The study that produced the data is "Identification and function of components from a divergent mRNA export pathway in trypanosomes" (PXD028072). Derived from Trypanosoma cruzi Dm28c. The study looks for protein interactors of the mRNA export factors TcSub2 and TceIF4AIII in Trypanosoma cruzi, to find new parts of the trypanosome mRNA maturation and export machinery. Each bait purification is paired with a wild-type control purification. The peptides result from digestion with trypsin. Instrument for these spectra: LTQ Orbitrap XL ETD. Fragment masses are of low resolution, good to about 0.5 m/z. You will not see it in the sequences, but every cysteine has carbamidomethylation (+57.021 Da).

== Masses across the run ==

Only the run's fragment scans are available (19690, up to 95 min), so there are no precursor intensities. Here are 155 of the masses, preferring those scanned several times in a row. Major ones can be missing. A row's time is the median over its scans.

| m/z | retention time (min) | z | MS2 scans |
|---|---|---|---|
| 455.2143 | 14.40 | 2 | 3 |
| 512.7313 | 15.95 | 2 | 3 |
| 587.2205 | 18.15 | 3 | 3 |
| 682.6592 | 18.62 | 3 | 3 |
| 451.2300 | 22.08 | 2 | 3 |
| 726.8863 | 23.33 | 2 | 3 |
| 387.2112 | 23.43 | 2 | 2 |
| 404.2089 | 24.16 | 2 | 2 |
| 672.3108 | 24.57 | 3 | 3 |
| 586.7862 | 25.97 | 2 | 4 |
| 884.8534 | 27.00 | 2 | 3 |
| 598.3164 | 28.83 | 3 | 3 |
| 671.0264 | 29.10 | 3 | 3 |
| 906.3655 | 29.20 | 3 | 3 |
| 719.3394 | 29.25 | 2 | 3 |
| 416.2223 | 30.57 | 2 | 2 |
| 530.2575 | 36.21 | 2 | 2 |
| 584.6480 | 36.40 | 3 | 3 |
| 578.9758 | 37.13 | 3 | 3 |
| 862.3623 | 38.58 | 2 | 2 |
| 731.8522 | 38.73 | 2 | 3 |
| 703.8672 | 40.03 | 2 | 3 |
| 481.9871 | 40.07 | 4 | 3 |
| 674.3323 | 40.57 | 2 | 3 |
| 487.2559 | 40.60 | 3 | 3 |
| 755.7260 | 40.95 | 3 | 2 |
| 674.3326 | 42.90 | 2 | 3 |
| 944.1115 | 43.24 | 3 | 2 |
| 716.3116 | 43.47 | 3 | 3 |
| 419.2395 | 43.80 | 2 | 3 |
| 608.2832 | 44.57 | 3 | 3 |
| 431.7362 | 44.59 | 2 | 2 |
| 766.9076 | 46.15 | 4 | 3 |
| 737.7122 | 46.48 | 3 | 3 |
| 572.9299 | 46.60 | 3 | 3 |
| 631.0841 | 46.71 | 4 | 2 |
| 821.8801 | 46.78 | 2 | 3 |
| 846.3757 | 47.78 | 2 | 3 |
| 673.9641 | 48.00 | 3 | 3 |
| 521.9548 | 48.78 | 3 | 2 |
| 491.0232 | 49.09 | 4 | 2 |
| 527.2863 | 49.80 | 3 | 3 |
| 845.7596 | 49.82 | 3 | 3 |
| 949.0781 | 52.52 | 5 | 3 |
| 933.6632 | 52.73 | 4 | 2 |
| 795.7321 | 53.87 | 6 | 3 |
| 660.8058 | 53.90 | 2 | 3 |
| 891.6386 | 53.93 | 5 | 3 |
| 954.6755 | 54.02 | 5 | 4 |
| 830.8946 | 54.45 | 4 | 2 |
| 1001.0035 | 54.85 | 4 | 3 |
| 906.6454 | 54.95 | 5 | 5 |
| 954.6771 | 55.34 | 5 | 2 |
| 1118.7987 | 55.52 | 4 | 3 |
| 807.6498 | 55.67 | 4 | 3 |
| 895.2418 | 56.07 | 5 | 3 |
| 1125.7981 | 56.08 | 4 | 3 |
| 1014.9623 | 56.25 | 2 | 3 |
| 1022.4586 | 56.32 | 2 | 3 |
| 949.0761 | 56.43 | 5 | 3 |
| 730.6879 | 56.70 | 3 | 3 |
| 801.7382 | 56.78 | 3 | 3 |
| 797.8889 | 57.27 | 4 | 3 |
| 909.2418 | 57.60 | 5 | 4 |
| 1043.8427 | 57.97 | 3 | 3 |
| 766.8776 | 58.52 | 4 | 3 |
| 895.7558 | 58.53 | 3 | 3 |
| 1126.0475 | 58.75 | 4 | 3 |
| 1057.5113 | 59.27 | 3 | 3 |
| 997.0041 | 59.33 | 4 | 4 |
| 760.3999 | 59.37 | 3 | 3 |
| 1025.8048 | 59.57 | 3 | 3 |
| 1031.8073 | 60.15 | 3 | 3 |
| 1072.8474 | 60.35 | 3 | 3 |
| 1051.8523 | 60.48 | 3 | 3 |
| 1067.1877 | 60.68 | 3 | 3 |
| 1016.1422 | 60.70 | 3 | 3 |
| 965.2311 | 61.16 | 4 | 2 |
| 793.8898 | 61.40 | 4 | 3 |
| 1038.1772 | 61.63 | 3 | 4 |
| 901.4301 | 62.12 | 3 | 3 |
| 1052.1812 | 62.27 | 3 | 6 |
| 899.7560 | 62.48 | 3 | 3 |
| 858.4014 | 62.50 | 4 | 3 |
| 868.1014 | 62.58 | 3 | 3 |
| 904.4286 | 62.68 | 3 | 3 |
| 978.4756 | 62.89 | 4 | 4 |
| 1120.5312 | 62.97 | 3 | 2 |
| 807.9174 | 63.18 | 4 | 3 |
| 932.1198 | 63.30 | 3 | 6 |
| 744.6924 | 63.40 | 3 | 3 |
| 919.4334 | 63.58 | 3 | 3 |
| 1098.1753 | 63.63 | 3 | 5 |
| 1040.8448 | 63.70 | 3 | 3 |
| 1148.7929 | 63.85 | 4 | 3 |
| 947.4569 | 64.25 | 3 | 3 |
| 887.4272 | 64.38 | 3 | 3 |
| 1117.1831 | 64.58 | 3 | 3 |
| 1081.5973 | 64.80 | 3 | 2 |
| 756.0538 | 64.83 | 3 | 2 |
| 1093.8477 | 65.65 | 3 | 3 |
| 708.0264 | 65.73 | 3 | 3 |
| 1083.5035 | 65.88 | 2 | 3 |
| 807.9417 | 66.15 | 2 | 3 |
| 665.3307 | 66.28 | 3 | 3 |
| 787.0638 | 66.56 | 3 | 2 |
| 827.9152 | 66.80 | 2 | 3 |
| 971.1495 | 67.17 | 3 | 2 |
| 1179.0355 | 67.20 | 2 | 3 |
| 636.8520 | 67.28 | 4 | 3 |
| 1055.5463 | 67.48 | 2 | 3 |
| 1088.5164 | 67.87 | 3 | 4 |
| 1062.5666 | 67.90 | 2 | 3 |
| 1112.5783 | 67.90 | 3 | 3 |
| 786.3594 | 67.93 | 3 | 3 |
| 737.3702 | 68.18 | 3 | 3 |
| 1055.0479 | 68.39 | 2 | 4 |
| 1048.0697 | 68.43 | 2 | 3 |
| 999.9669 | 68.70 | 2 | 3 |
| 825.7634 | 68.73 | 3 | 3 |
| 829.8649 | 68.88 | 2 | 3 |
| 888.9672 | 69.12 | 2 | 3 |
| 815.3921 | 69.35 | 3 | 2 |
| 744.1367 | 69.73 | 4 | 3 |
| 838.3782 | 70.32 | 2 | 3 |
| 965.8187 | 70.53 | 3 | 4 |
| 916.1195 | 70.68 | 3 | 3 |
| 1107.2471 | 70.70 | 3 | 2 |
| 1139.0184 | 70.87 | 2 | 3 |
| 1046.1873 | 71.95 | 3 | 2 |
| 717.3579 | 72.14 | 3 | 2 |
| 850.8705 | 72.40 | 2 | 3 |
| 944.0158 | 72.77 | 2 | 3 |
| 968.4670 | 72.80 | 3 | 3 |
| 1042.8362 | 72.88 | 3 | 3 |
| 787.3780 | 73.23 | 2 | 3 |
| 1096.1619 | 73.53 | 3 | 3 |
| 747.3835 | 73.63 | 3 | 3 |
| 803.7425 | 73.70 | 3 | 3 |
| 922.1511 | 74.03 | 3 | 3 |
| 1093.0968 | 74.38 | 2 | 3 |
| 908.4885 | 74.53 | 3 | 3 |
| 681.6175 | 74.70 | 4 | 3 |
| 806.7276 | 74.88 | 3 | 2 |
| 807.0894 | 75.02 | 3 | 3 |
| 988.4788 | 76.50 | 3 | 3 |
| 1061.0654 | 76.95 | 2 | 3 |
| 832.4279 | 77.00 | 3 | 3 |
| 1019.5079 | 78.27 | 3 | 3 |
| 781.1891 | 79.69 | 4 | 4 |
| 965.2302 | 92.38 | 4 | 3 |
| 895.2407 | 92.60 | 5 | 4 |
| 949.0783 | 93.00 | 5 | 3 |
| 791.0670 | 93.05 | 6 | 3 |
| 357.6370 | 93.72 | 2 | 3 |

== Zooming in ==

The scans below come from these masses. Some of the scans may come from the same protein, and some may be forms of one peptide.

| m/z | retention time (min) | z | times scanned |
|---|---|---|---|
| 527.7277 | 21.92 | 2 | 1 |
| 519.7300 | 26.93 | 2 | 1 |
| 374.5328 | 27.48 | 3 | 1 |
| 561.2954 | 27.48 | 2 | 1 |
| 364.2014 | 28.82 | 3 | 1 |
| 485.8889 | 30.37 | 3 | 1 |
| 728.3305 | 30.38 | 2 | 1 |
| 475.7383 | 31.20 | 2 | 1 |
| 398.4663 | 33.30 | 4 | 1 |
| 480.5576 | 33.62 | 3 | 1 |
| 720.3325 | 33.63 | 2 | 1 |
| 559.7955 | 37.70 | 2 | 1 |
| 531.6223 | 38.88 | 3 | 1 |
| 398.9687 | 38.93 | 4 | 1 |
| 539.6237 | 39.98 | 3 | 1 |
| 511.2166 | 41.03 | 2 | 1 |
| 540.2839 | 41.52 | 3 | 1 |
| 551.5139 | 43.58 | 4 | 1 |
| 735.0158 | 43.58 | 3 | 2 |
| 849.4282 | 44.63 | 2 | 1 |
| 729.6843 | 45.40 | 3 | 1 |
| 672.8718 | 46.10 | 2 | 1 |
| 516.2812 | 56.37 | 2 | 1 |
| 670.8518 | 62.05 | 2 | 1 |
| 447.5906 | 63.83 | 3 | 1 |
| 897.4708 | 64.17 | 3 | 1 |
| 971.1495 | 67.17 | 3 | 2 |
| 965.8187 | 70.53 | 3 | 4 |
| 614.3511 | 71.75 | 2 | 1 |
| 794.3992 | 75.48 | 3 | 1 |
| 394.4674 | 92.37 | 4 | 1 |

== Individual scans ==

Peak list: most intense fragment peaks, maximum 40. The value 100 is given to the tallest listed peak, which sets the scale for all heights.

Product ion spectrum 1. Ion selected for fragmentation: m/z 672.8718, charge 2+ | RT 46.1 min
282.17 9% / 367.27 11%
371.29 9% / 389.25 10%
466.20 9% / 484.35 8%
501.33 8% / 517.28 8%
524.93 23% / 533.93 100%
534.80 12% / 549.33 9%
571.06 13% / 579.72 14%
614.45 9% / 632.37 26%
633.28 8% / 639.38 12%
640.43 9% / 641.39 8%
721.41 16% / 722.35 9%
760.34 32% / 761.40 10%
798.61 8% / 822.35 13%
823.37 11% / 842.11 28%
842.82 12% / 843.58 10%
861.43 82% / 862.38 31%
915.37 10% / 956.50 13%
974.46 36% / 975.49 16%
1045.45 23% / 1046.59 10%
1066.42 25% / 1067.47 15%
Proposed sequence: VSLALTQDQIEK
Confidence: 0.99
From: Kinetoplast DNA-associated protein (TCDM_06077, V5BCP2)
Fragment annotation:
861.43,y7
974.46,y8
760.34,y6
862.38,y7 isotope
632.37,y5
1045.45,y9
975.49,y8 isotope
579.72,y10++
956.50,b9
761.40,y6 isotope
1046.59,y9 isotope
389.25,y3
466.20,b5-H2O
282.17,b3-H2O
371.29,b4
484.35,b5
633.28,y5 isotope
517.28,y4

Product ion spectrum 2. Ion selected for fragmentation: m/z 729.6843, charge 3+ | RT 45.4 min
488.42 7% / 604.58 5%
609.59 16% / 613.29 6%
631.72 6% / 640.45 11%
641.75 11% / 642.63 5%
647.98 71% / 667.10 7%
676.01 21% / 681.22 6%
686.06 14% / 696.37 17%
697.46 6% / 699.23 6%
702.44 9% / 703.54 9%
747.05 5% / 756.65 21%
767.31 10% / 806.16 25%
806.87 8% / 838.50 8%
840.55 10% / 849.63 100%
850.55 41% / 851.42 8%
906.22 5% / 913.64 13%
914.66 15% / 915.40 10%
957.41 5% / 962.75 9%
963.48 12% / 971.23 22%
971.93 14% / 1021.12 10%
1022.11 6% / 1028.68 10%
Proposed sequence: MDDKSVNFAQERYDEIVK
Confidence: 0.99
From: Elongation factor 1-alpha (Ef-1-alpha) (TCDM_04654, V5DGZ5)
Fragment annotation:
849.63,y14++
647.98,y16+++ or b16+++
806.16,y13++
971.23,y16++
756.65,y12++
609.59,y15+++
971.93,b16++
913.64,y15++
1021.12,b17++
840.55,y14-H2O++
1028.68,y17++
702.44,b12-H2O++
488.42,y4
699.23,y11++

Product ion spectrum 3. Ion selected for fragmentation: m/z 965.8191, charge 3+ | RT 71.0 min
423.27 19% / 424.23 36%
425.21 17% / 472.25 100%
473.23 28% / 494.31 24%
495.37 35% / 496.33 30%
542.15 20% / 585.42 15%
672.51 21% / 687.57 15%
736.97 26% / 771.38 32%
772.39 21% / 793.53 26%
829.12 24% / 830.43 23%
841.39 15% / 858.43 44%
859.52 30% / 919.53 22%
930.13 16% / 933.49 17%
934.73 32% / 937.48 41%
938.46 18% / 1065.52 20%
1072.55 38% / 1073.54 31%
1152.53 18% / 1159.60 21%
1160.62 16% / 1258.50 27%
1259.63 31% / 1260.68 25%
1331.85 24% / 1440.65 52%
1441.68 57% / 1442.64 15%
Proposed sequence: NMITGTSQADAAVLVIASSQGEFEAGISK
Confidence: 0.60
From: Elongation factor 1-alpha (Ef-1-alpha) (TCDM_04654, V5DGZ5), if the peptide is right
Fragment annotation:
937.48,y9
1072.55,b11-H2O or b22++
736.97,b15++
793.53,b16++
1331.85,b27++
829.12,b17++
919.53,y9-H2O
1065.52,y10
938.46,y9 isotope
1152.53,y11
930.13,y19-H2O++
687.57,b14++

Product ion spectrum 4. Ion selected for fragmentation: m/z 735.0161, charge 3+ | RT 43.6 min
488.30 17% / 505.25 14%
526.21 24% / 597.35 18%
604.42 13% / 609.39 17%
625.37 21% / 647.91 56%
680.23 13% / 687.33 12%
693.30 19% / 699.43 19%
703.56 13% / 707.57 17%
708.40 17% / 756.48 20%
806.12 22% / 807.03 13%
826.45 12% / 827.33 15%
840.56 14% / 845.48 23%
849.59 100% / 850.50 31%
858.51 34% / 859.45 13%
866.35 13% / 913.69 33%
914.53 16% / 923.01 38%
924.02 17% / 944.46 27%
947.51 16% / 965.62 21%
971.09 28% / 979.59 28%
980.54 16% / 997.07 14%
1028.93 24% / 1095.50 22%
Compared with scan 2, this peptide measures about 16.00 Da heavier. Recurring here: scan 2's y4, y11++, y12++, y13++, y14++ and y15++. Moved by the same mass, divided by the ion's charge: that scan's b16++ to 979.59.
Proposed sequence: M[Oxidation]DDKSVNFAQERYDEIVK
Confidence: 0.99
From: Elongation factor 1-alpha (Ef-1-alpha) (TCDM_04654, V5DGZ5)
Fragment annotation:
849.59,y14++
647.91,y16+++
923.01,b15++
858.51,b14++
913.69,y15++
979.59,b16++
1028.93,b17++ or y17++
806.12,y13++
756.48,y12++
699.43,y11++
488.30,y4

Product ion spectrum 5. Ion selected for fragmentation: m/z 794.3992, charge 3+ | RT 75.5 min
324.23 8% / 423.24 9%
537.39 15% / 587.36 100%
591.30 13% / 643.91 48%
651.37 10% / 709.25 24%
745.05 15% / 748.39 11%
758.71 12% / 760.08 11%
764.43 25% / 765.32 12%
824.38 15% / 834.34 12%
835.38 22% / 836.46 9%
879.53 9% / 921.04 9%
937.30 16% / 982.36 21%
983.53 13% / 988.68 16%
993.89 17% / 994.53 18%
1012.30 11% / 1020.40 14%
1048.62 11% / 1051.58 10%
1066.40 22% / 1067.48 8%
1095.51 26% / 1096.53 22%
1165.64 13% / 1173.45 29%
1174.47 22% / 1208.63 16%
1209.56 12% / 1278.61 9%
Proposed sequence: [Gln->pyro-Glu]-QPSVQQLAFLLPNQGGEGSSGQR
Confidence: 0.90
From: Kinetoplast DNA-associated protein (TCDM_06077, V5BCP2)
Fragment annotation:
587.36,y12++
643.91,y13++
1173.45,y12
1095.51,b10
764.43,b7
1096.53,b10 isotope
1174.47,y12 isotope
835.38,b8
982.36,b9
993.89,y19++
1208.63,b11
591.30,y6
983.53,b9 isotope
1209.56,b11 isotope
834.34,y9
765.32,b7 isotope
651.37,b6
921.04,y18-H2O++
836.46,b8 isotope

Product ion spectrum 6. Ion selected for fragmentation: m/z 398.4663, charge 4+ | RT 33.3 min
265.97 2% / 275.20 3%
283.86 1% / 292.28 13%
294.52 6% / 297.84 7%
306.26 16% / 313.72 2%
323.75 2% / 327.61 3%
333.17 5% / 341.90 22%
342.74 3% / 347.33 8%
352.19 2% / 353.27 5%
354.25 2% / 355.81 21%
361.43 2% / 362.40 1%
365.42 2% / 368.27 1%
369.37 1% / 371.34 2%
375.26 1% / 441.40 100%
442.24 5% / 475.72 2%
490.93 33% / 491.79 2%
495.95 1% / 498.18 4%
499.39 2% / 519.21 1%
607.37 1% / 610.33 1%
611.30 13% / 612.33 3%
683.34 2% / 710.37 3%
Proposed sequence: VHM[Oxidation]NLVVVGHVDAGK
Confidence: 0.99
From: Elongation factor 1-alpha (Ef-1-alpha) (TCDM_04654, V5DGZ5)
Fragment annotation:
441.40,y9++
490.93,y10++
341.90,y7++
355.81,b6++
306.26,b5++
611.30,b5
498.18,b4
275.20,y3
612.33,b5 isotope
710.37,b6

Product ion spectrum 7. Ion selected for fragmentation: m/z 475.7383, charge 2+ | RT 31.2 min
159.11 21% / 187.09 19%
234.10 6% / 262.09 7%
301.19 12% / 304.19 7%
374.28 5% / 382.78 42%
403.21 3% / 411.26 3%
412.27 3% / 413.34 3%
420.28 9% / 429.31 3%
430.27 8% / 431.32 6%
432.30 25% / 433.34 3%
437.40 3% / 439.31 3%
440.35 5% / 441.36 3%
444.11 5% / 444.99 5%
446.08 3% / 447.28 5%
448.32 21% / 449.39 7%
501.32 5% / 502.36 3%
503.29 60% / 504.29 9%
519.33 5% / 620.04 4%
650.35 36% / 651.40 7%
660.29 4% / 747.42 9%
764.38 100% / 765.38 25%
Proposed sequence: SVNFAQER
Confidence: 0.99
From: Elongation factor 1-alpha (Ef-1-alpha) (TCDM_04654, V5DGZ5)
Fragment annotation:
764.38,y6
503.29,y4
382.78,y6++
650.35,y5
432.30,y3
765.38,y6 isotope
448.32,b4
159.11,a2
187.09,b2
301.19,b3
747.42,y6-NH3
504.29,y4 isotope
420.28,a4
430.27,b4-H2O
651.40,y5 isotope
304.19,y2
449.39,b4 isotope
519.33,b5
501.32,b5-H2O
433.34,y3 isotope

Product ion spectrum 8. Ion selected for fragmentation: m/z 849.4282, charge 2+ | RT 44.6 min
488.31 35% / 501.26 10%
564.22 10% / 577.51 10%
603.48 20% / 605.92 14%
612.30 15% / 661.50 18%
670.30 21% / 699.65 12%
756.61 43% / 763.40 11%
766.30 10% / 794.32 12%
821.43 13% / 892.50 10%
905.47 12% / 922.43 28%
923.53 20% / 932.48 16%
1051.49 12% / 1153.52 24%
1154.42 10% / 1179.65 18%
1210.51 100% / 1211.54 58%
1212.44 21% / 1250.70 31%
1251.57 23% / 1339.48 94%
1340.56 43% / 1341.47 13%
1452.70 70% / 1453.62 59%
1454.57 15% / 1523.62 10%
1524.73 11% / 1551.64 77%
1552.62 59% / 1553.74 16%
Against scan 2, the neutral mass is about 489.19 Da lighter. Shared peaks include scan 2's y4, y11++ and y12++.
Proposed sequence: SVNFAQERYDEIVK
Confidence: 0.99
From: Elongation factor 1-alpha (Ef-1-alpha) (TCDM_04654, V5DGZ5)
Fragment annotation:
1210.51,b10
1339.48,b11
1551.64,b13
1452.70,b12
1453.62,b12 isotope
1552.62,b13 isotope
1211.54,b10 isotope
1340.56,b11 isotope
756.61,y12++
488.31,y4
1250.70,y10
922.43,y7
1251.57,y10 isotope
670.30,b11++
603.48,y5
923.53,y7 isotope
1179.65,y9
932.48,b8
605.92,b10++
699.65,y11++
1051.49,y8
905.47,y7-NH3
766.30,y6
501.26,b5-H2O

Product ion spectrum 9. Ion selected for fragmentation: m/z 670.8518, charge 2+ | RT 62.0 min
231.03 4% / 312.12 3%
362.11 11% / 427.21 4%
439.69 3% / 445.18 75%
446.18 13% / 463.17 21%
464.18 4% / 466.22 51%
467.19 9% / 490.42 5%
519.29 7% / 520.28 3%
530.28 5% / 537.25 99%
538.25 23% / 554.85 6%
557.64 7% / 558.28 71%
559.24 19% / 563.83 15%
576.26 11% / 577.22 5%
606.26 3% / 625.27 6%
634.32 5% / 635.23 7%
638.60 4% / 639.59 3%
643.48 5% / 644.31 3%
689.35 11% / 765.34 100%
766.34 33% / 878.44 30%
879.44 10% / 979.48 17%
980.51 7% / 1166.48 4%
Proposed sequence: [Formyl]-SVFTIIDAPGHR
Confidence: 0.85
Other possibilities: S[Formyl]VFTIIDAPGHR (prob. 0.05)
The peaks do not settle the modification site.
From: Elongation factor 1-alpha (Ef-1-alpha) (TCDM_04654, V5DGZ5)
Fragment annotation (top candidate):
765.34,y7
537.25,y5
445.18,b4-H2O
558.28,b5-H2O
466.22,y4
766.34,y7 isotope
878.44,y8
538.25,y5 isotope
463.17,b4
559.24,b5-H2O isotope
979.48,y9
563.83,y10++
446.18,b4-H2O isotope
576.26,b5
362.11,b3
689.35,b6
879.44,y8 isotope
467.19,y4 isotope
980.51,y9 isotope
635.23,y6-NH3
519.29,y5-H2O
554.85,y10-H2O++
490.42,y9++
634.32,y6-H2O
577.22,b5 isotope
464.18,b4 isotope
1166.48,b11
312.12,y2
439.69,y8++

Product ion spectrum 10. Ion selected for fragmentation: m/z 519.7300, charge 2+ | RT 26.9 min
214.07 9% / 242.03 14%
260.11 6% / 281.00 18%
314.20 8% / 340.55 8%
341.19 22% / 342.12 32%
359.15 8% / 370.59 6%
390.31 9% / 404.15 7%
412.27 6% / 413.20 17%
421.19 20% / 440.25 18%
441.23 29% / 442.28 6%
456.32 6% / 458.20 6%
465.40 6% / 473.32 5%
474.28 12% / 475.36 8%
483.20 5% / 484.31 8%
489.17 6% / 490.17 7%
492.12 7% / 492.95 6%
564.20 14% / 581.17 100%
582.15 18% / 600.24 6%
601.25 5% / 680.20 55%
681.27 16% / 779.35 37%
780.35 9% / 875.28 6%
Proposed sequence: QMVVCCNK
Confidence: 0.98
From: Elongation factor 1-alpha (Ef-1-alpha) (TCDM_04654, V5DGZ5)
Fragment annotation:
581.17,y4
680.20,y5
779.35,y6
342.12,b3-NH3
441.23,b4-NH3
341.19,b3-H2O
421.19,y3
440.25,b4-H2O
582.15,y4 isotope
681.27,y5 isotope
242.03,b2-H2O
564.20,y4-NH3
390.31,y6++
780.35,y6 isotope
340.55,y5++
359.15,b3
404.15,y3-NH3
442.28,b4-NH3 isotope
458.20,b4
260.11,b2
875.28,b7-NH3
600.24,b5-H2O

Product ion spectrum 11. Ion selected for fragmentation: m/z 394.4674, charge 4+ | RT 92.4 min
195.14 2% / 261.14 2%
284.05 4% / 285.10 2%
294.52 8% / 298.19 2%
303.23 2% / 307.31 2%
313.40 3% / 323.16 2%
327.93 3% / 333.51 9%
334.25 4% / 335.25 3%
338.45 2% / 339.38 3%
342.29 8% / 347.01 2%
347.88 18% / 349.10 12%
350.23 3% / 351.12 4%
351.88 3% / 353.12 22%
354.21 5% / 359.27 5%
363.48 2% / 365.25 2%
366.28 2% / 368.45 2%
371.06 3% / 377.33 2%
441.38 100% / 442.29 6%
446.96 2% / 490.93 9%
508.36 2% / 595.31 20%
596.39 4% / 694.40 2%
Compared with scan 6, this peptide measures about 16.00 Da lighter. Shared peaks include scan 6's y7++, y9++ and y10++. Shifted by that mass, divided by the ion's charge: that scan's b5 to 595.31, b6 to 694.40, b6++ to 347.88.
Proposed sequence: VHMNLVVVGHVDAGK
Confidence: 0.99
From: Elongation factor 1-alpha (Ef-1-alpha) (TCDM_04654, V5DGZ5)
Fragment annotation:
441.38,y9++
595.31,b5
347.88,b6++
490.93,y10++
333.51,y7-H2O++ or y7-NH3++
294.52,y9+++
342.29,y7++
596.39,b5 isotope
694.40,b6

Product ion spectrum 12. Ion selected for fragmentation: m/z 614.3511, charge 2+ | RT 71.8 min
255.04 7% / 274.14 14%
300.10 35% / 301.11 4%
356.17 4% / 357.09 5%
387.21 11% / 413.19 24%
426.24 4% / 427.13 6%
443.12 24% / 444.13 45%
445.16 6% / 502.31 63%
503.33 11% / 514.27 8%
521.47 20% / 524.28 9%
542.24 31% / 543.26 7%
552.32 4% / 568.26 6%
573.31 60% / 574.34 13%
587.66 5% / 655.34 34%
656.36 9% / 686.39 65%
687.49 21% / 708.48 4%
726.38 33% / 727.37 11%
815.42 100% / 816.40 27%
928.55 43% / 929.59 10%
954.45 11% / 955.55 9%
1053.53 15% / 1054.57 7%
Proposed sequence: DALLELADIVR
Confidence: 0.99
From: Kinetoplast DNA-associated protein (TCDM_06077, V5BCP2)
Fragment annotation:
815.42,y7
686.39,y6
502.31,y4
573.31,y5
928.55,y8
300.10,b3
655.34,b6
726.38,b7
542.24,b5
816.40,y7 isotope
413.19,b4
687.49,y6 isotope
521.47,y9++
1053.53,b10
274.14,y2
574.34,y5 isotope
954.45,b9
503.33,y4 isotope
727.37,b7 isotope
387.21,y3
929.59,y8 isotope
656.36,b6 isotope
524.28,b5-H2O
514.27,a5
1054.57,b10 isotope
543.26,b5 isotope
708.48,b7-H2O

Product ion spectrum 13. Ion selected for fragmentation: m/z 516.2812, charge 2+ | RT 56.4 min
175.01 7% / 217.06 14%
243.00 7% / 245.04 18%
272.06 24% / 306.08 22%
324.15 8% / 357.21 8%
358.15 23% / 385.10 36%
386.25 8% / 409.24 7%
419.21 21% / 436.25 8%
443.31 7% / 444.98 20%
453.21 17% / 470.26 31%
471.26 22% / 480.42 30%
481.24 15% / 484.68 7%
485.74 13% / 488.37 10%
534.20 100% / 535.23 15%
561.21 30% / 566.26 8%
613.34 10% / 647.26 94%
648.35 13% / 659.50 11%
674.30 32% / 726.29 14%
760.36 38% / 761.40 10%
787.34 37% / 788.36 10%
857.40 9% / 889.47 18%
Proposed sequence: AAELLDIMR
Confidence: 0.99
From: Kinetoplast DNA-associated protein (TCDM_06077, V5BCP2)
Fragment annotation:
534.20,y4
647.26,y5
760.36,y6
385.10,b4
272.06,b3
306.08,y2
419.21,y3
889.47,y7
535.23,y4 isotope
726.29,b7
648.35,y5 isotope
761.40,y6 isotope
613.34,b6
857.40,b8
324.15,y5++
386.25,b4 isotope
357.21,a4
175.01,y1

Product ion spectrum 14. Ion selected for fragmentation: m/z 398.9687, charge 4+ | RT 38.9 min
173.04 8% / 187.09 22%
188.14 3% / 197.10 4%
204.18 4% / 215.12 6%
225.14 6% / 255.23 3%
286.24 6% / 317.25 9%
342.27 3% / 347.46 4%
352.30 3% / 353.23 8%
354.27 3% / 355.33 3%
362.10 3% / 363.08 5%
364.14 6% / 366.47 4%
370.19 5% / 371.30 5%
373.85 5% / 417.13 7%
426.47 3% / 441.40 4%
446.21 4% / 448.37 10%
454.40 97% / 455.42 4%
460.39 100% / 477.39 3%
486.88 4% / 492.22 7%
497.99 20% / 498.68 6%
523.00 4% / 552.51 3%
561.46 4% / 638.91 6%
Proposed sequence: TIEKFEKEAAEIGK
Confidence: 0.99
From: Elongation factor 1-alpha (Ef-1-alpha) (TCDM_04654, V5DGZ5)
Fragment annotation:
460.39,y12+++
454.40,b4-H2O or y12-H2O+++
187.09,a2 or y2-NH3
497.99,y13+++
317.25,y3
215.12,b2
446.21,y4
561.46,y10++
204.18,y2

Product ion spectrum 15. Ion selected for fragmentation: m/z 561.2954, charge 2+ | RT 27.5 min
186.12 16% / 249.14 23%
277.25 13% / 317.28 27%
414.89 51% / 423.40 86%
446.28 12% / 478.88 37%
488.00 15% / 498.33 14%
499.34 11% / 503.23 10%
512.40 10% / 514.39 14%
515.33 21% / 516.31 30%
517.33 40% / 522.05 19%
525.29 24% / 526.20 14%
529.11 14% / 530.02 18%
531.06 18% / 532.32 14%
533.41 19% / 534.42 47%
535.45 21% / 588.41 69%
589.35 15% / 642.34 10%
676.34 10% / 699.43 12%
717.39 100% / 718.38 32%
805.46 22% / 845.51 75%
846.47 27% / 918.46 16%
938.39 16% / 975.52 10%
Proposed sequence: FEKEAAEIGK
Confidence: 0.99
From: Elongation factor 1-alpha (Ef-1-alpha) (TCDM_04654, V5DGZ5)
Fragment annotation:
717.39,y7
423.40,y8++
845.51,y8
588.41,y6
534.42,b4
517.33,y5
718.38,y7 isotope
516.31,b4-H2O
846.47,y8 isotope
317.28,y3
249.14,a2
805.46,b7
535.45,b4 isotope
186.12,y2-H2O
918.46,b8
589.35,y6 isotope
488.00,y9++
277.25,b2
699.43,y7-H2O
446.28,y4
676.34,b6
975.52,b9

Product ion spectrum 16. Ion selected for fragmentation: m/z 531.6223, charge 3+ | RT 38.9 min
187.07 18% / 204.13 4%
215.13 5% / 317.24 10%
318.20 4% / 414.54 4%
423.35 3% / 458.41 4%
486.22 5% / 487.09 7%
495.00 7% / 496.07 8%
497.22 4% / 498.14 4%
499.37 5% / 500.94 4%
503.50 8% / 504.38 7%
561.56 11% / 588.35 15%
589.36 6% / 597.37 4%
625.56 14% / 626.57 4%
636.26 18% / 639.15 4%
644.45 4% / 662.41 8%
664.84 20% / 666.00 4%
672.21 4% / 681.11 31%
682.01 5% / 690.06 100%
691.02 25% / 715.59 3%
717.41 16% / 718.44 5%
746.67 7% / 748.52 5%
The same neutral mass as scan 14, at another charge and at about the same time. Recurring here: that scan's b2, y2, y3 and y10++.
Proposed sequence: TIEKFEKEAAEIGK
Confidence: 0.99
From: Elongation factor 1-alpha (Ef-1-alpha) (TCDM_04654, V5DGZ5)
Fragment annotation:
690.06,y12++
681.11,y12-H2O++
187.07,a2 or y2-NH3
717.41,y7
588.35,y6
625.56,y11++
561.56,y10++
317.24,y3
746.67,y13++
589.36,y6 isotope
499.37,y5-H2O
718.44,y7 isotope
748.52,b6
215.13,b2
204.13,y2
423.35,y8++

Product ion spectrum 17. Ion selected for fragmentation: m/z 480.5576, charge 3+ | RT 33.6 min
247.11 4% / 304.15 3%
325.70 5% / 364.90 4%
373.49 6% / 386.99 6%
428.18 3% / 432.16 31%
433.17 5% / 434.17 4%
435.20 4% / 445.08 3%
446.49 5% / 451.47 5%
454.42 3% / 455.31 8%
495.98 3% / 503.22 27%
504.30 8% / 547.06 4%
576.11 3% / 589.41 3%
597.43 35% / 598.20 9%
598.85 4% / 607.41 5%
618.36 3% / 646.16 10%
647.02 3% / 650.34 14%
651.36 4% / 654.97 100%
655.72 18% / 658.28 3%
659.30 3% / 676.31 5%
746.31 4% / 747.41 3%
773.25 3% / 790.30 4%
Compared with scan 7, this peptide measures about 489.19 Da heavier. The peaks in common include scan 7's y2, y3, y4 and y5. Moved by the same mass: that scan's b2 to 676.31 (b6 here), b3 to 790.30 (b7 here).
Proposed sequence: MDDKSVNFAQER
Confidence: 0.99
From: Elongation factor 1-alpha (Ef-1-alpha) (TCDM_04654, V5DGZ5)
Fragment annotation:
654.97,y11++
597.43,y10++
432.16,y3
503.22,y4
650.34,y5
646.16,y11-H2O++ or y11-NH3++
504.30,y4 isotope
676.31,b6
433.17,y3 isotope
790.30,b7
651.36,y5 isotope
247.11,b2
304.15,y2
659.30,b6-NH3
658.28,b6-H2O

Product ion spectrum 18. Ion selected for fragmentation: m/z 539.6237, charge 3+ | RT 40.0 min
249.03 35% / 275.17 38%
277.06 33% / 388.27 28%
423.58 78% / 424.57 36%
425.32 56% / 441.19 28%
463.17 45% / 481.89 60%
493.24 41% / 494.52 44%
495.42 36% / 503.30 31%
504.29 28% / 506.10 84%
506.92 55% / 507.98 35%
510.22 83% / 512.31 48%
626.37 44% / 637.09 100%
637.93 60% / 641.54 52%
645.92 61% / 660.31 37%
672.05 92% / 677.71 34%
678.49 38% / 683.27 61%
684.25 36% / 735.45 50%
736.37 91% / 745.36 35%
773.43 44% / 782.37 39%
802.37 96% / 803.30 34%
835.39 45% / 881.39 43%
Compared with scan 6, this peptide measures about 26.01 Da heavier. Shared peaks include that scan's y3 and y9++. Shifted by that mass: that scan's b6 to 736.37.
Proposed sequence: [Acetyl]-VHMNLVVVGHVDAGK
Confidence: 0.80
From: Elongation factor 1-alpha (Ef-1-alpha) (TCDM_04654, V5DGZ5), if the peptide is right
Fragment annotation:
672.05,b12++
736.37,b6
683.27,y7
835.39,b7
626.37,y6
881.39,y9
782.37,y8
275.17,y3
684.25,y7 isotope
441.19,y9++

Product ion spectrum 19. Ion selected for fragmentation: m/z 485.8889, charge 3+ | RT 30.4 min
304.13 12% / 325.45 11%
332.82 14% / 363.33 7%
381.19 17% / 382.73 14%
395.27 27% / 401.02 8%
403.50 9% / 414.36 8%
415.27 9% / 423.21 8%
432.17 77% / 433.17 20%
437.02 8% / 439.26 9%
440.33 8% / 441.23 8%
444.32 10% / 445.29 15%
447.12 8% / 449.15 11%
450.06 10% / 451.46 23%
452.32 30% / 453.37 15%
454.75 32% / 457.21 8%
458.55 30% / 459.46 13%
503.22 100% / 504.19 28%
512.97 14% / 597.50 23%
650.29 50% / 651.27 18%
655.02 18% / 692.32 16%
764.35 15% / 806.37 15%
Against scan 17, the neutral mass is about 15.99 Da heavier. The peaks in common include scan 17's y2, y3, y4, y5, y10++ and y11++. Moved by the same mass: that scan's b6 to 692.32, b7 to 806.37.
Proposed sequence: M[Oxidation]DDKSVNFAQER
Confidence: 0.99
From: Elongation factor 1-alpha (Ef-1-alpha) (TCDM_04654, V5DGZ5)
Fragment annotation:
503.22,y4
432.17,y3
650.29,y5
504.19,y4 isotope
597.50,y10++
433.17,y3 isotope
651.27,y5 isotope
655.02,y11++
692.32,b6
764.35,y6
806.37,b7
512.97,b9++
382.73,y6++
304.13,y2
437.02,y11+++

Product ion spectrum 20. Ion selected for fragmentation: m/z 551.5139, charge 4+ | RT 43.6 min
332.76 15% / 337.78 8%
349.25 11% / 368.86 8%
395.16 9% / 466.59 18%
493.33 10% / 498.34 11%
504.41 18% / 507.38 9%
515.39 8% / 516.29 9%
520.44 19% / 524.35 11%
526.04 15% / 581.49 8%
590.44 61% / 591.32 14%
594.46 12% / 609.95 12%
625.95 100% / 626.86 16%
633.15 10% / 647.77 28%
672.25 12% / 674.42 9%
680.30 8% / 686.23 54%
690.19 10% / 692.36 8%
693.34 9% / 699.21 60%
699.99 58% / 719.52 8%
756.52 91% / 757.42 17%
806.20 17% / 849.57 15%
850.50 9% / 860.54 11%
Against scan 19, the neutral mass is about 747.38 Da heavier. Recurring here: that scan's b6. Moved by the same mass, divided by the ion's charge: scan 19's y6++ to 756.52 (y12++ here), y11+++ to 686.23 (y17+++ here).
Proposed sequence: M[Oxidation]DDKSVNFAQERYDEIVK
Confidence: 0.99
From: Elongation factor 1-alpha (Ef-1-alpha) (TCDM_04654, V5DGZ5)
Fragment annotation:
625.95,y10++
756.52,y12++
590.44,y9++
699.21,y11++
686.23,y17+++
806.20,y13++ or b7
849.57,y14++ or b14-H2O++
692.36,b6
581.49,y9-H2O++
719.52,b12++

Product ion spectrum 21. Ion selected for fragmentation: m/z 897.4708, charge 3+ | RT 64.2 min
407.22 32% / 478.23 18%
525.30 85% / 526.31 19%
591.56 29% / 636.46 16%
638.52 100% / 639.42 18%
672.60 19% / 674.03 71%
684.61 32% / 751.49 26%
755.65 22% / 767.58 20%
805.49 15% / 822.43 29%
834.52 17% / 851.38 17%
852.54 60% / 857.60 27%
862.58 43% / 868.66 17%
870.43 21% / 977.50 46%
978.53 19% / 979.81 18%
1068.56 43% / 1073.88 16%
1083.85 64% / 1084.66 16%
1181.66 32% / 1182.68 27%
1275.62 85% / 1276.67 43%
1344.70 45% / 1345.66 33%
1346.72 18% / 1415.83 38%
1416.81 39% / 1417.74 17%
Proposed sequence: LQQWGAAAELLYAPNSPINQPPSPK
Confidence: 0.90
From: Kinetoplast DNA-associated protein (TCDM_06077, V5BCP2)
Fragment annotation:
638.52,y12++
525.30,y5
1275.62,y12
674.03,y13++
1083.85,b20++
977.50,y9
1344.70,b12
1276.67,y12 isotope
1068.56,b10 or y21++
1416.81,b13 isotope
1415.83,b13
1345.66,b12 isotope
1181.66,b11
684.61,b6
591.56,b11++
857.60,b16++
1182.68,b11 isotope
755.65,y14++
767.58,y7
526.31,y5 isotope
978.53,y9 isotope
478.23,b9++
868.66,y16++
636.46,y6-NH3

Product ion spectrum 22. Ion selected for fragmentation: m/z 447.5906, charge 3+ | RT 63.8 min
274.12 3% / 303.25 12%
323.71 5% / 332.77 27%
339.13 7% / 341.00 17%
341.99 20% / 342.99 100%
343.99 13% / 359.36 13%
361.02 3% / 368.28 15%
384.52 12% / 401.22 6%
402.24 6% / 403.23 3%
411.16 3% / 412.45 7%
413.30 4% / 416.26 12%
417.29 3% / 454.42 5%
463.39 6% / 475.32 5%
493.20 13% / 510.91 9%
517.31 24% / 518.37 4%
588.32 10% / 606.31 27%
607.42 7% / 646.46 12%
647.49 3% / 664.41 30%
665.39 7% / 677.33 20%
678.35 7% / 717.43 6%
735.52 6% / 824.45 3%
Proposed sequence: [Acetyl]-EHALLAFTLGVK
Confidence: 0.70
From: Elongation factor 1-alpha (Ef-1-alpha) (TCDM_04654, V5DGZ5), if the peptide is right
Fragment annotation:
664.41,y6
606.31,b5
332.77,y6++
517.31,y5
677.33,b6
368.28,y7++
359.36,y7-H2O++
493.20,b4
416.26,y4
303.25,y3
588.32,b5-H2O
510.91,b9-H2O++
339.13,b6++
607.42,b5 isotope
678.35,b6 isotope
665.39,y6 isotope
463.39,b8++
735.52,y7
717.43,y7-H2O
323.71,y6-H2O++
518.37,y5 isotope
824.45,b7
417.29,y4 isotope

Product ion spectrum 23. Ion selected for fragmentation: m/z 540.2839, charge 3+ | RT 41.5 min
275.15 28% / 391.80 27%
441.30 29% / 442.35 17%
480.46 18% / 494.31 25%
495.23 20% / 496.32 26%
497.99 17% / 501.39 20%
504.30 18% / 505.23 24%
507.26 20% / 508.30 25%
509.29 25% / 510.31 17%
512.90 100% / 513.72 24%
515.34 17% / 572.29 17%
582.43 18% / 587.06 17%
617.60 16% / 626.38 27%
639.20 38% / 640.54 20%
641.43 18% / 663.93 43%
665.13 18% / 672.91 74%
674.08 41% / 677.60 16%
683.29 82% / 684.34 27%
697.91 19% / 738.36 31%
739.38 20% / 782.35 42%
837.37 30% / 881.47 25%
Relative to scan 6, the neutral mass is about 27.99 Da heavier. Recurring here: that scan's y3 and y9++. Shifted by that mass: that scan's b5 to 639.20, b6 to 738.36.
Proposed sequence: [Formyl]-VHM[Oxidation]NLVVVGHVDAGK
Confidence: 0.85
From: Elongation factor 1-alpha (Ef-1-alpha) (TCDM_04654, V5DGZ5)
Fragment annotation:
683.29,y7
672.91,b12++
663.93,b12-H2O++
782.35,y8
639.20,b5
738.36,b6
837.37,b7
441.30,y9++
275.15,y3
684.34,y7 isotope
391.80,y8++
626.38,y6
881.47,y9

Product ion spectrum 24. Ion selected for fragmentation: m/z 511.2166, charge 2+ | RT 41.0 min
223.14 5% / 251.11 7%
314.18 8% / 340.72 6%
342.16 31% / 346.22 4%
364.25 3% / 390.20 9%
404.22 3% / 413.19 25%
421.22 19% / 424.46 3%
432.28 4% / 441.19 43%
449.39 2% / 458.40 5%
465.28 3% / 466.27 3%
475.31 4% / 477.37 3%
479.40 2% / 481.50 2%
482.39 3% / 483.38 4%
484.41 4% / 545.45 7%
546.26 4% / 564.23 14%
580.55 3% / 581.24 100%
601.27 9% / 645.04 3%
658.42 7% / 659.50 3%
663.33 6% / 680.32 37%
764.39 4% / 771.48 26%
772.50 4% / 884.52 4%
Against scan 10, this peptide measures about 17.03 Da lighter. The peaks in common include that scan's y3, y4, y5, y5++ and y6++. Shifted by that mass: that scan's b3 to 342.16, b4 to 441.19.
Proposed sequence: [Gln->pyro-Glu]-QMVVCCNK
Confidence: 0.99
From: Elongation factor 1-alpha (Ef-1-alpha) (TCDM_04654, V5DGZ5)
Fragment annotation:
581.24,y4
441.19,b4
680.32,y5
342.16,b3
413.19,a4
421.22,y3
564.23,y4-NH3
390.20,y6++
601.27,b5
314.18,a3
340.72,y5++
663.33,y5-NH3
404.22,y3-NH3

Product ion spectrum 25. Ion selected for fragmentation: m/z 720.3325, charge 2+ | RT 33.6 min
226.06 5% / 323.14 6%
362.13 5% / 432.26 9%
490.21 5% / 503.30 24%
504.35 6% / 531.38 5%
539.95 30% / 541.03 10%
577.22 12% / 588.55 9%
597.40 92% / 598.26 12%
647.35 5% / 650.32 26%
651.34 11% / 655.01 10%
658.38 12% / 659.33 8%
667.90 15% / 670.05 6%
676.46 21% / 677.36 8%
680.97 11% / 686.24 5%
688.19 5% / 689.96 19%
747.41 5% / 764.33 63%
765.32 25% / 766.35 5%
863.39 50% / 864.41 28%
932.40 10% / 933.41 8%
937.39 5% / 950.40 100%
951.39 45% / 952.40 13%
Same neutral mass as scan 17, in a different charge state and at about the same time. Recurring here: scan 17's y3, y4, y5, y10++ and y11++.
Proposed sequence: MDDKSVNFAQER
Confidence: 0.99
From: Elongation factor 1-alpha (Ef-1-alpha) (TCDM_04654, V5DGZ5)
Fragment annotation:
950.40,y8
597.40,y10++
764.33,y6
863.39,y7
951.39,y8 isotope
539.95,y9++
864.41,y7 isotope
650.32,y5
765.32,y6 isotope
503.30,y4
658.38,b6-H2O
577.22,b5
651.34,y5 isotope
932.40,y8-H2O
655.01,y11++
432.26,y3
504.35,y4 isotope
937.39,b8
490.21,b4
362.13,b3
747.41,y6-NH3

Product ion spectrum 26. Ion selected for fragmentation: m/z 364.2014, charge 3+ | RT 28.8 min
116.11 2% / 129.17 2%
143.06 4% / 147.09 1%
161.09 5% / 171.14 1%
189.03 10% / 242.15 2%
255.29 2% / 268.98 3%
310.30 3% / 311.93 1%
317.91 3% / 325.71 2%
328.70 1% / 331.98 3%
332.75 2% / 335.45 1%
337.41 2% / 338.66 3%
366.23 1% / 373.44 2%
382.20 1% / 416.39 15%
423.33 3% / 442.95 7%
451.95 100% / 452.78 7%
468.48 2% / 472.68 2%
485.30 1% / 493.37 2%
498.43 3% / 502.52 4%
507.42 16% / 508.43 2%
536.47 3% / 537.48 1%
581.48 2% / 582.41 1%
Proposed sequence: STATGHLIYK
Confidence: 0.99
From: Elongation factor 1-alpha (Ef-1-alpha) (TCDM_04654, V5DGZ5)
Fragment annotation:
451.95,y8++
416.39,y7++
189.03,b2
161.09,a2
502.52,y9++
536.47,y4
423.33,y3
310.30,y2
242.15,b3-H2O
337.41,y5++
537.48,y4 isotope

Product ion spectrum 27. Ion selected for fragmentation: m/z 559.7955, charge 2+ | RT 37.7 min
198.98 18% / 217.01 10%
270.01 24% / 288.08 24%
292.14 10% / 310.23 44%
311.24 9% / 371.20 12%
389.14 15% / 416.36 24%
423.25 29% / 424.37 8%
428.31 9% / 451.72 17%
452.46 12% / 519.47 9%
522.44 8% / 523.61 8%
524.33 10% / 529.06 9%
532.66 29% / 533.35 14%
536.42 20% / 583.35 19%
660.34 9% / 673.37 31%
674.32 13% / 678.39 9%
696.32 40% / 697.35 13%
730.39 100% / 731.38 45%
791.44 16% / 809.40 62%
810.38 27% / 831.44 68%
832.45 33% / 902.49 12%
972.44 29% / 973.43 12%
Compared with scan 26, the neutral mass is about 27.99 Da heavier. Recurring here: scan 26's y2, y3, y4, y7++ and y8++. Moved by the same mass: that scan's b2 to 217.01.
Proposed sequence: [Formyl]-STATGHLIYK
Confidence: 0.80
Other possibilities: S[Formyl]TATGHLIYK (prob. 0.05)
The peaks do not settle the modification site.
From: Elongation factor 1-alpha (Ef-1-alpha) (TCDM_04654, V5DGZ5)
Fragment annotation (top candidate):
730.39,y6
831.44,y7
809.40,b8
731.38,y6 isotope
310.23,y2
696.32,b7
832.45,y7 isotope
673.37,y5
423.25,y3
972.44,b9
810.38,b8 isotope
270.01,b3-H2O
288.08,b3
416.36,y7++
536.42,y4
583.35,b6
198.98,b2-H2O
451.72,y8++
791.44,b8-H2O
389.14,b4
674.32,y5 isotope
697.35,b7 isotope
973.43,b9 isotope
371.20,b4-H2O
902.49,y8
217.01,b2
292.14,y2-H2O or b6++
678.39,b7-H2O
424.37,y3 isotope

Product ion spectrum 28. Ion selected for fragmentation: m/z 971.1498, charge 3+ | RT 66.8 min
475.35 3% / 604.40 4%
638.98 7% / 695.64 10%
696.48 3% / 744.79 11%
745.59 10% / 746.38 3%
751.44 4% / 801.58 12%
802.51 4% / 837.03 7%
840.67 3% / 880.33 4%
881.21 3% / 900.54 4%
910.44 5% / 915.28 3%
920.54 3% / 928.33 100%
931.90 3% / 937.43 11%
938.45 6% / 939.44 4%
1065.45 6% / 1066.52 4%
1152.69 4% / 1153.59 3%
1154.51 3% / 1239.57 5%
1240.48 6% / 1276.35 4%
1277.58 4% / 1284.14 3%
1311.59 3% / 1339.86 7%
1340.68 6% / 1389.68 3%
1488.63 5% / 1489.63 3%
Proposed sequence: NM[Oxidation]ITGTSQADAAVLVIASSQGEFEAGISK
Confidence: 0.90
From: Elongation factor 1-alpha (Ef-1-alpha) (TCDM_04654, V5DGZ5)
Fragment annotation:
801.58,b16++
744.79,b15++
937.43,y9
695.64,b14++
837.03,b17++
1339.86,b27++
938.45,y9 isotope
1065.45,y10
1488.63,b15
1239.57,y12
751.44,y7
1152.69,y11
604.40,y6
1066.52,y10 isotope
1489.63,b15 isotope
1154.51,b23++
475.35,y5
1153.59,y11 isotope
1389.68,b14

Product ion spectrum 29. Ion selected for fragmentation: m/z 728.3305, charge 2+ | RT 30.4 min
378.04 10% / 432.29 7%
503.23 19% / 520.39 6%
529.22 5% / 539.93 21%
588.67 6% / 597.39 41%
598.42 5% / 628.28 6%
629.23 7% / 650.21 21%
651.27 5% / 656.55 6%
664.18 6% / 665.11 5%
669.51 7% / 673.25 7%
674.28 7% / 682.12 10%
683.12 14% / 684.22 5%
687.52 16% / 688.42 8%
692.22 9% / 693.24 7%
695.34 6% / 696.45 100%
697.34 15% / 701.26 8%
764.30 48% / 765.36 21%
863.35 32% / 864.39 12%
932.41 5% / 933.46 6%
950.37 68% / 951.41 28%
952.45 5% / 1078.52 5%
Same neutral mass as scan 19, in a different charge state and at about the same time. Shared peaks include scan 19's b6, y4, y5, y6 and y10++.
Proposed sequence: M[Oxidation]DDKSVNFAQER
Confidence: 0.99
From: Elongation factor 1-alpha (Ef-1-alpha) (TCDM_04654, V5DGZ5)
Fragment annotation:
950.37,y8
764.30,y6
597.39,y10++
863.35,y7
951.41,y8 isotope
539.93,y9++
650.21,y5
765.36,y6 isotope
503.23,y4
864.39,y7 isotope
378.04,b3
692.22,b6
664.18,a6
933.46,y8-NH3
651.27,y5 isotope
932.41,y8-H2O
1078.52,y9

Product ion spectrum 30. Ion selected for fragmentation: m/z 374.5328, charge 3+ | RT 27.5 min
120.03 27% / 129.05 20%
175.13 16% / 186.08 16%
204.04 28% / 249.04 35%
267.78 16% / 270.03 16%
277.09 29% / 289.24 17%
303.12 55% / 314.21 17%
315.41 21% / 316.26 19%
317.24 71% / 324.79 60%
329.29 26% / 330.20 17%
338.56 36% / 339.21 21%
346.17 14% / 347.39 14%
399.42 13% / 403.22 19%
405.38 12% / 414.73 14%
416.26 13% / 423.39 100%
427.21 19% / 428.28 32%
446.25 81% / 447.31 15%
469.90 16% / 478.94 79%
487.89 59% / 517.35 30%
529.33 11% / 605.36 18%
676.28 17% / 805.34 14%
The same neutral mass as scan 15, at another charge and at about the same time. The peaks in common include that scan's b2, b6, b7, y3, y4, y5, y8++ and y9++.
Proposed sequence: FEKEAAEIGK
Confidence: 0.99
From: Elongation factor 1-alpha (Ef-1-alpha) (TCDM_04654, V5DGZ5)
Fragment annotation:
423.39,y8++
446.25,y4
317.24,y3
487.89,y9++
303.12,b5++
338.56,b6++
249.04,a2
428.28,y4-H2O
517.35,y5
277.09,b2
204.04,y2
120.03,imm. F
129.05,y1-H2O
403.22,b7++
605.36,b5
676.28,b6
267.78,b4++
186.08,y2-H2O
447.31,y4 isotope
805.34,b7

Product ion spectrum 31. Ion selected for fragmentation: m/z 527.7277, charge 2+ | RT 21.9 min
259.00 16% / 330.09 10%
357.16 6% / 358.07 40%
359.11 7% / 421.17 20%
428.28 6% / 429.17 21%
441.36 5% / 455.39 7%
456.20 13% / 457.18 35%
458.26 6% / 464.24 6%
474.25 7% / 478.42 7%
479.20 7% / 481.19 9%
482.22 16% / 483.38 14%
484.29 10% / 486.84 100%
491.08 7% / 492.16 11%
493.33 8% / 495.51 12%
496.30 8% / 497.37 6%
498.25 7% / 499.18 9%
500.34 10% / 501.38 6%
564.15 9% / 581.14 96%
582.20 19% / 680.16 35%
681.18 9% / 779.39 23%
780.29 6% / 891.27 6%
Compared with scan 10, this peptide measures about 16.00 Da heavier. Recurring here: that scan's y3, y4, y5 and y6. Moved by the same mass: scan 10's b4 to 474.25.
Proposed sequence: QM[Oxidation]VVCCNK
Confidence: 0.99
From: Elongation factor 1-alpha (Ef-1-alpha) (TCDM_04654, V5DGZ5)
Fragment annotation:
581.14,y4
358.07,b3-NH3
457.18,b4-NH3
680.16,y5
779.39,y6
421.17,y3
582.20,y4 isotope
259.00,b2-NH3
456.20,b4-H2O
681.18,y5 isotope
564.15,y4-NH3
474.25,b4
359.11,b3-NH3 isotope
780.29,y6 isotope
357.16,b3-H2O
458.26,b4-NH3 isotope
891.27,b7-NH3

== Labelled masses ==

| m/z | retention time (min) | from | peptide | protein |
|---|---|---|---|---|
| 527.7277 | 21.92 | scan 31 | QM[Oxidation]VVCCNK | Elongation factor 1-alpha (Ef-1-alpha) (V5DGZ5) |
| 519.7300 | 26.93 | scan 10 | QMVVCCNK | Elongation factor 1-alpha (Ef-1-alpha) (V5DGZ5) |
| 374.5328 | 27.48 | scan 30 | FEKEAAEIGK | Elongation factor 1-alpha (Ef-1-alpha) (V5DGZ5) |
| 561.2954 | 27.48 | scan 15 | FEKEAAEIGK | Elongation factor 1-alpha (Ef-1-alpha) (V5DGZ5) |
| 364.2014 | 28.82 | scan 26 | STATGHLIYK | Elongation factor 1-alpha (Ef-1-alpha) (V5DGZ5) |
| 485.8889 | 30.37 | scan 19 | M[Oxidation]DDKSVNFAQER | Elongation factor 1-alpha (Ef-1-alpha) (V5DGZ5) |
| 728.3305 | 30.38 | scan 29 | M[Oxidation]DDKSVNFAQER | Elongation factor 1-alpha (Ef-1-alpha) (V5DGZ5) |
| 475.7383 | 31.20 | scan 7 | SVNFAQER | Elongation factor 1-alpha (Ef-1-alpha) (V5DGZ5) |
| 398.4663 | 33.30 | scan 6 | VHM[Oxidation]NLVVVGHVDAGK | Elongation factor 1-alpha (Ef-1-alpha) (V5DGZ5) |
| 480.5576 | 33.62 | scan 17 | MDDKSVNFAQER | Elongation factor 1-alpha (Ef-1-alpha) (V5DGZ5) |
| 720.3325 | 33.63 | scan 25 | MDDKSVNFAQER | Elongation factor 1-alpha (Ef-1-alpha) (V5DGZ5) |
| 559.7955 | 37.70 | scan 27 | [Formyl]-STATGHLIYK (site uncertain) | Elongation factor 1-alpha (Ef-1-alpha) (V5DGZ5) |
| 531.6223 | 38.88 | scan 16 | TIEKFEKEAAEIGK | Elongation factor 1-alpha (Ef-1-alpha) (V5DGZ5) |
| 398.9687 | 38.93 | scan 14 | TIEKFEKEAAEIGK | Elongation factor 1-alpha (Ef-1-alpha) (V5DGZ5) |
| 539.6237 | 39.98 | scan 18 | [Acetyl]-VHMNLVVVGHVDAGK (uncertain) | Elongation factor 1-alpha (Ef-1-alpha) (V5DGZ5), if the peptide is right |
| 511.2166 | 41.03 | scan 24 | [Gln->pyro-Glu]-QMVVCCNK | Elongation factor 1-alpha (Ef-1-alpha) (V5DGZ5) |
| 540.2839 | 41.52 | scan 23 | [Formyl]-VHM[Oxidation]NLVVVGHVDAGK | Elongation factor 1-alpha (Ef-1-alpha) (V5DGZ5) |
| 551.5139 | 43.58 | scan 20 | M[Oxidation]DDKSVNFAQERYDEIVK | Elongation factor 1-alpha (Ef-1-alpha) (V5DGZ5) |
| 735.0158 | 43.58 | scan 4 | M[Oxidation]DDKSVNFAQERYDEIVK | Elongation factor 1-alpha (Ef-1-alpha) (V5DGZ5) |
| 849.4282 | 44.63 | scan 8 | SVNFAQERYDEIVK | Elongation factor 1-alpha (Ef-1-alpha) (V5DGZ5) |
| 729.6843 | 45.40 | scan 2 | MDDKSVNFAQERYDEIVK | Elongation factor 1-alpha (Ef-1-alpha) (V5DGZ5) |
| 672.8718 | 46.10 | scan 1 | VSLALTQDQIEK | Kinetoplast DNA-associated protein (V5BCP2) |
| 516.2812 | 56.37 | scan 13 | AAELLDIMR | Kinetoplast DNA-associated protein (V5BCP2) |
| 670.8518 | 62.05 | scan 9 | [Formyl]-SVFTIIDAPGHR (site uncertain) | Elongation factor 1-alpha (Ef-1-alpha) (V5DGZ5) |
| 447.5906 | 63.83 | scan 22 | [Acetyl]-EHALLAFTLGVK (uncertain) | Elongation factor 1-alpha (Ef-1-alpha) (V5DGZ5), if the peptide is right |
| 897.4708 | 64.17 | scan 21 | LQQWGAAAELLYAPNSPINQPPSPK | Kinetoplast DNA-associated protein (V5BCP2) |
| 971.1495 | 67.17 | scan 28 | NM[Oxidation]ITGTSQADAAVLVIASSQGEFEAGISK | Elongation factor 1-alpha (Ef-1-alpha) (V5DGZ5) |
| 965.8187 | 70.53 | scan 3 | NMITGTSQADAAVLVIASSQGEFEAGISK (uncertain) | Elongation factor 1-alpha (Ef-1-alpha) (V5DGZ5), if the peptide is right |
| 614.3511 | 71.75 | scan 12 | DALLELADIVR | Kinetoplast DNA-associated protein (V5BCP2) |
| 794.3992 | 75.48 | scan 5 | [Gln->pyro-Glu]-QPSVQQLAFLLPNQGGEGSSGQR | Kinetoplast DNA-associated protein (V5BCP2) |
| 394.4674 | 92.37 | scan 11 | VHMNLVVVGHVDAGK | Elongation factor 1-alpha (Ef-1-alpha) (V5DGZ5) |

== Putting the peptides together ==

- Scans 1, 5, 12, 13 and 21: 5 peptides of Kinetoplast DNA-associated protein (TCDM_06077, V5BCP2). These scans cover residues 65-89, 123-133, 392-414, 510-521 and 721-729 of its 744 residues.
- Scans 2, 4, 6, 7, 8, 9, 10, 11, 14, 15, 16, 17, 19, 20, 23, 24, 25, 26, 27, 28, 29, 30 and 31: 11 peptides of Elongation factor 1-alpha (Ef-1-alpha) (TCDM_04654, V5DGZ5). These scans cover residues 6-30, 38-51, 85-96, 101-129 and 147-172 of its 716 residues. Scans 3, 18 and 22 may belong here too.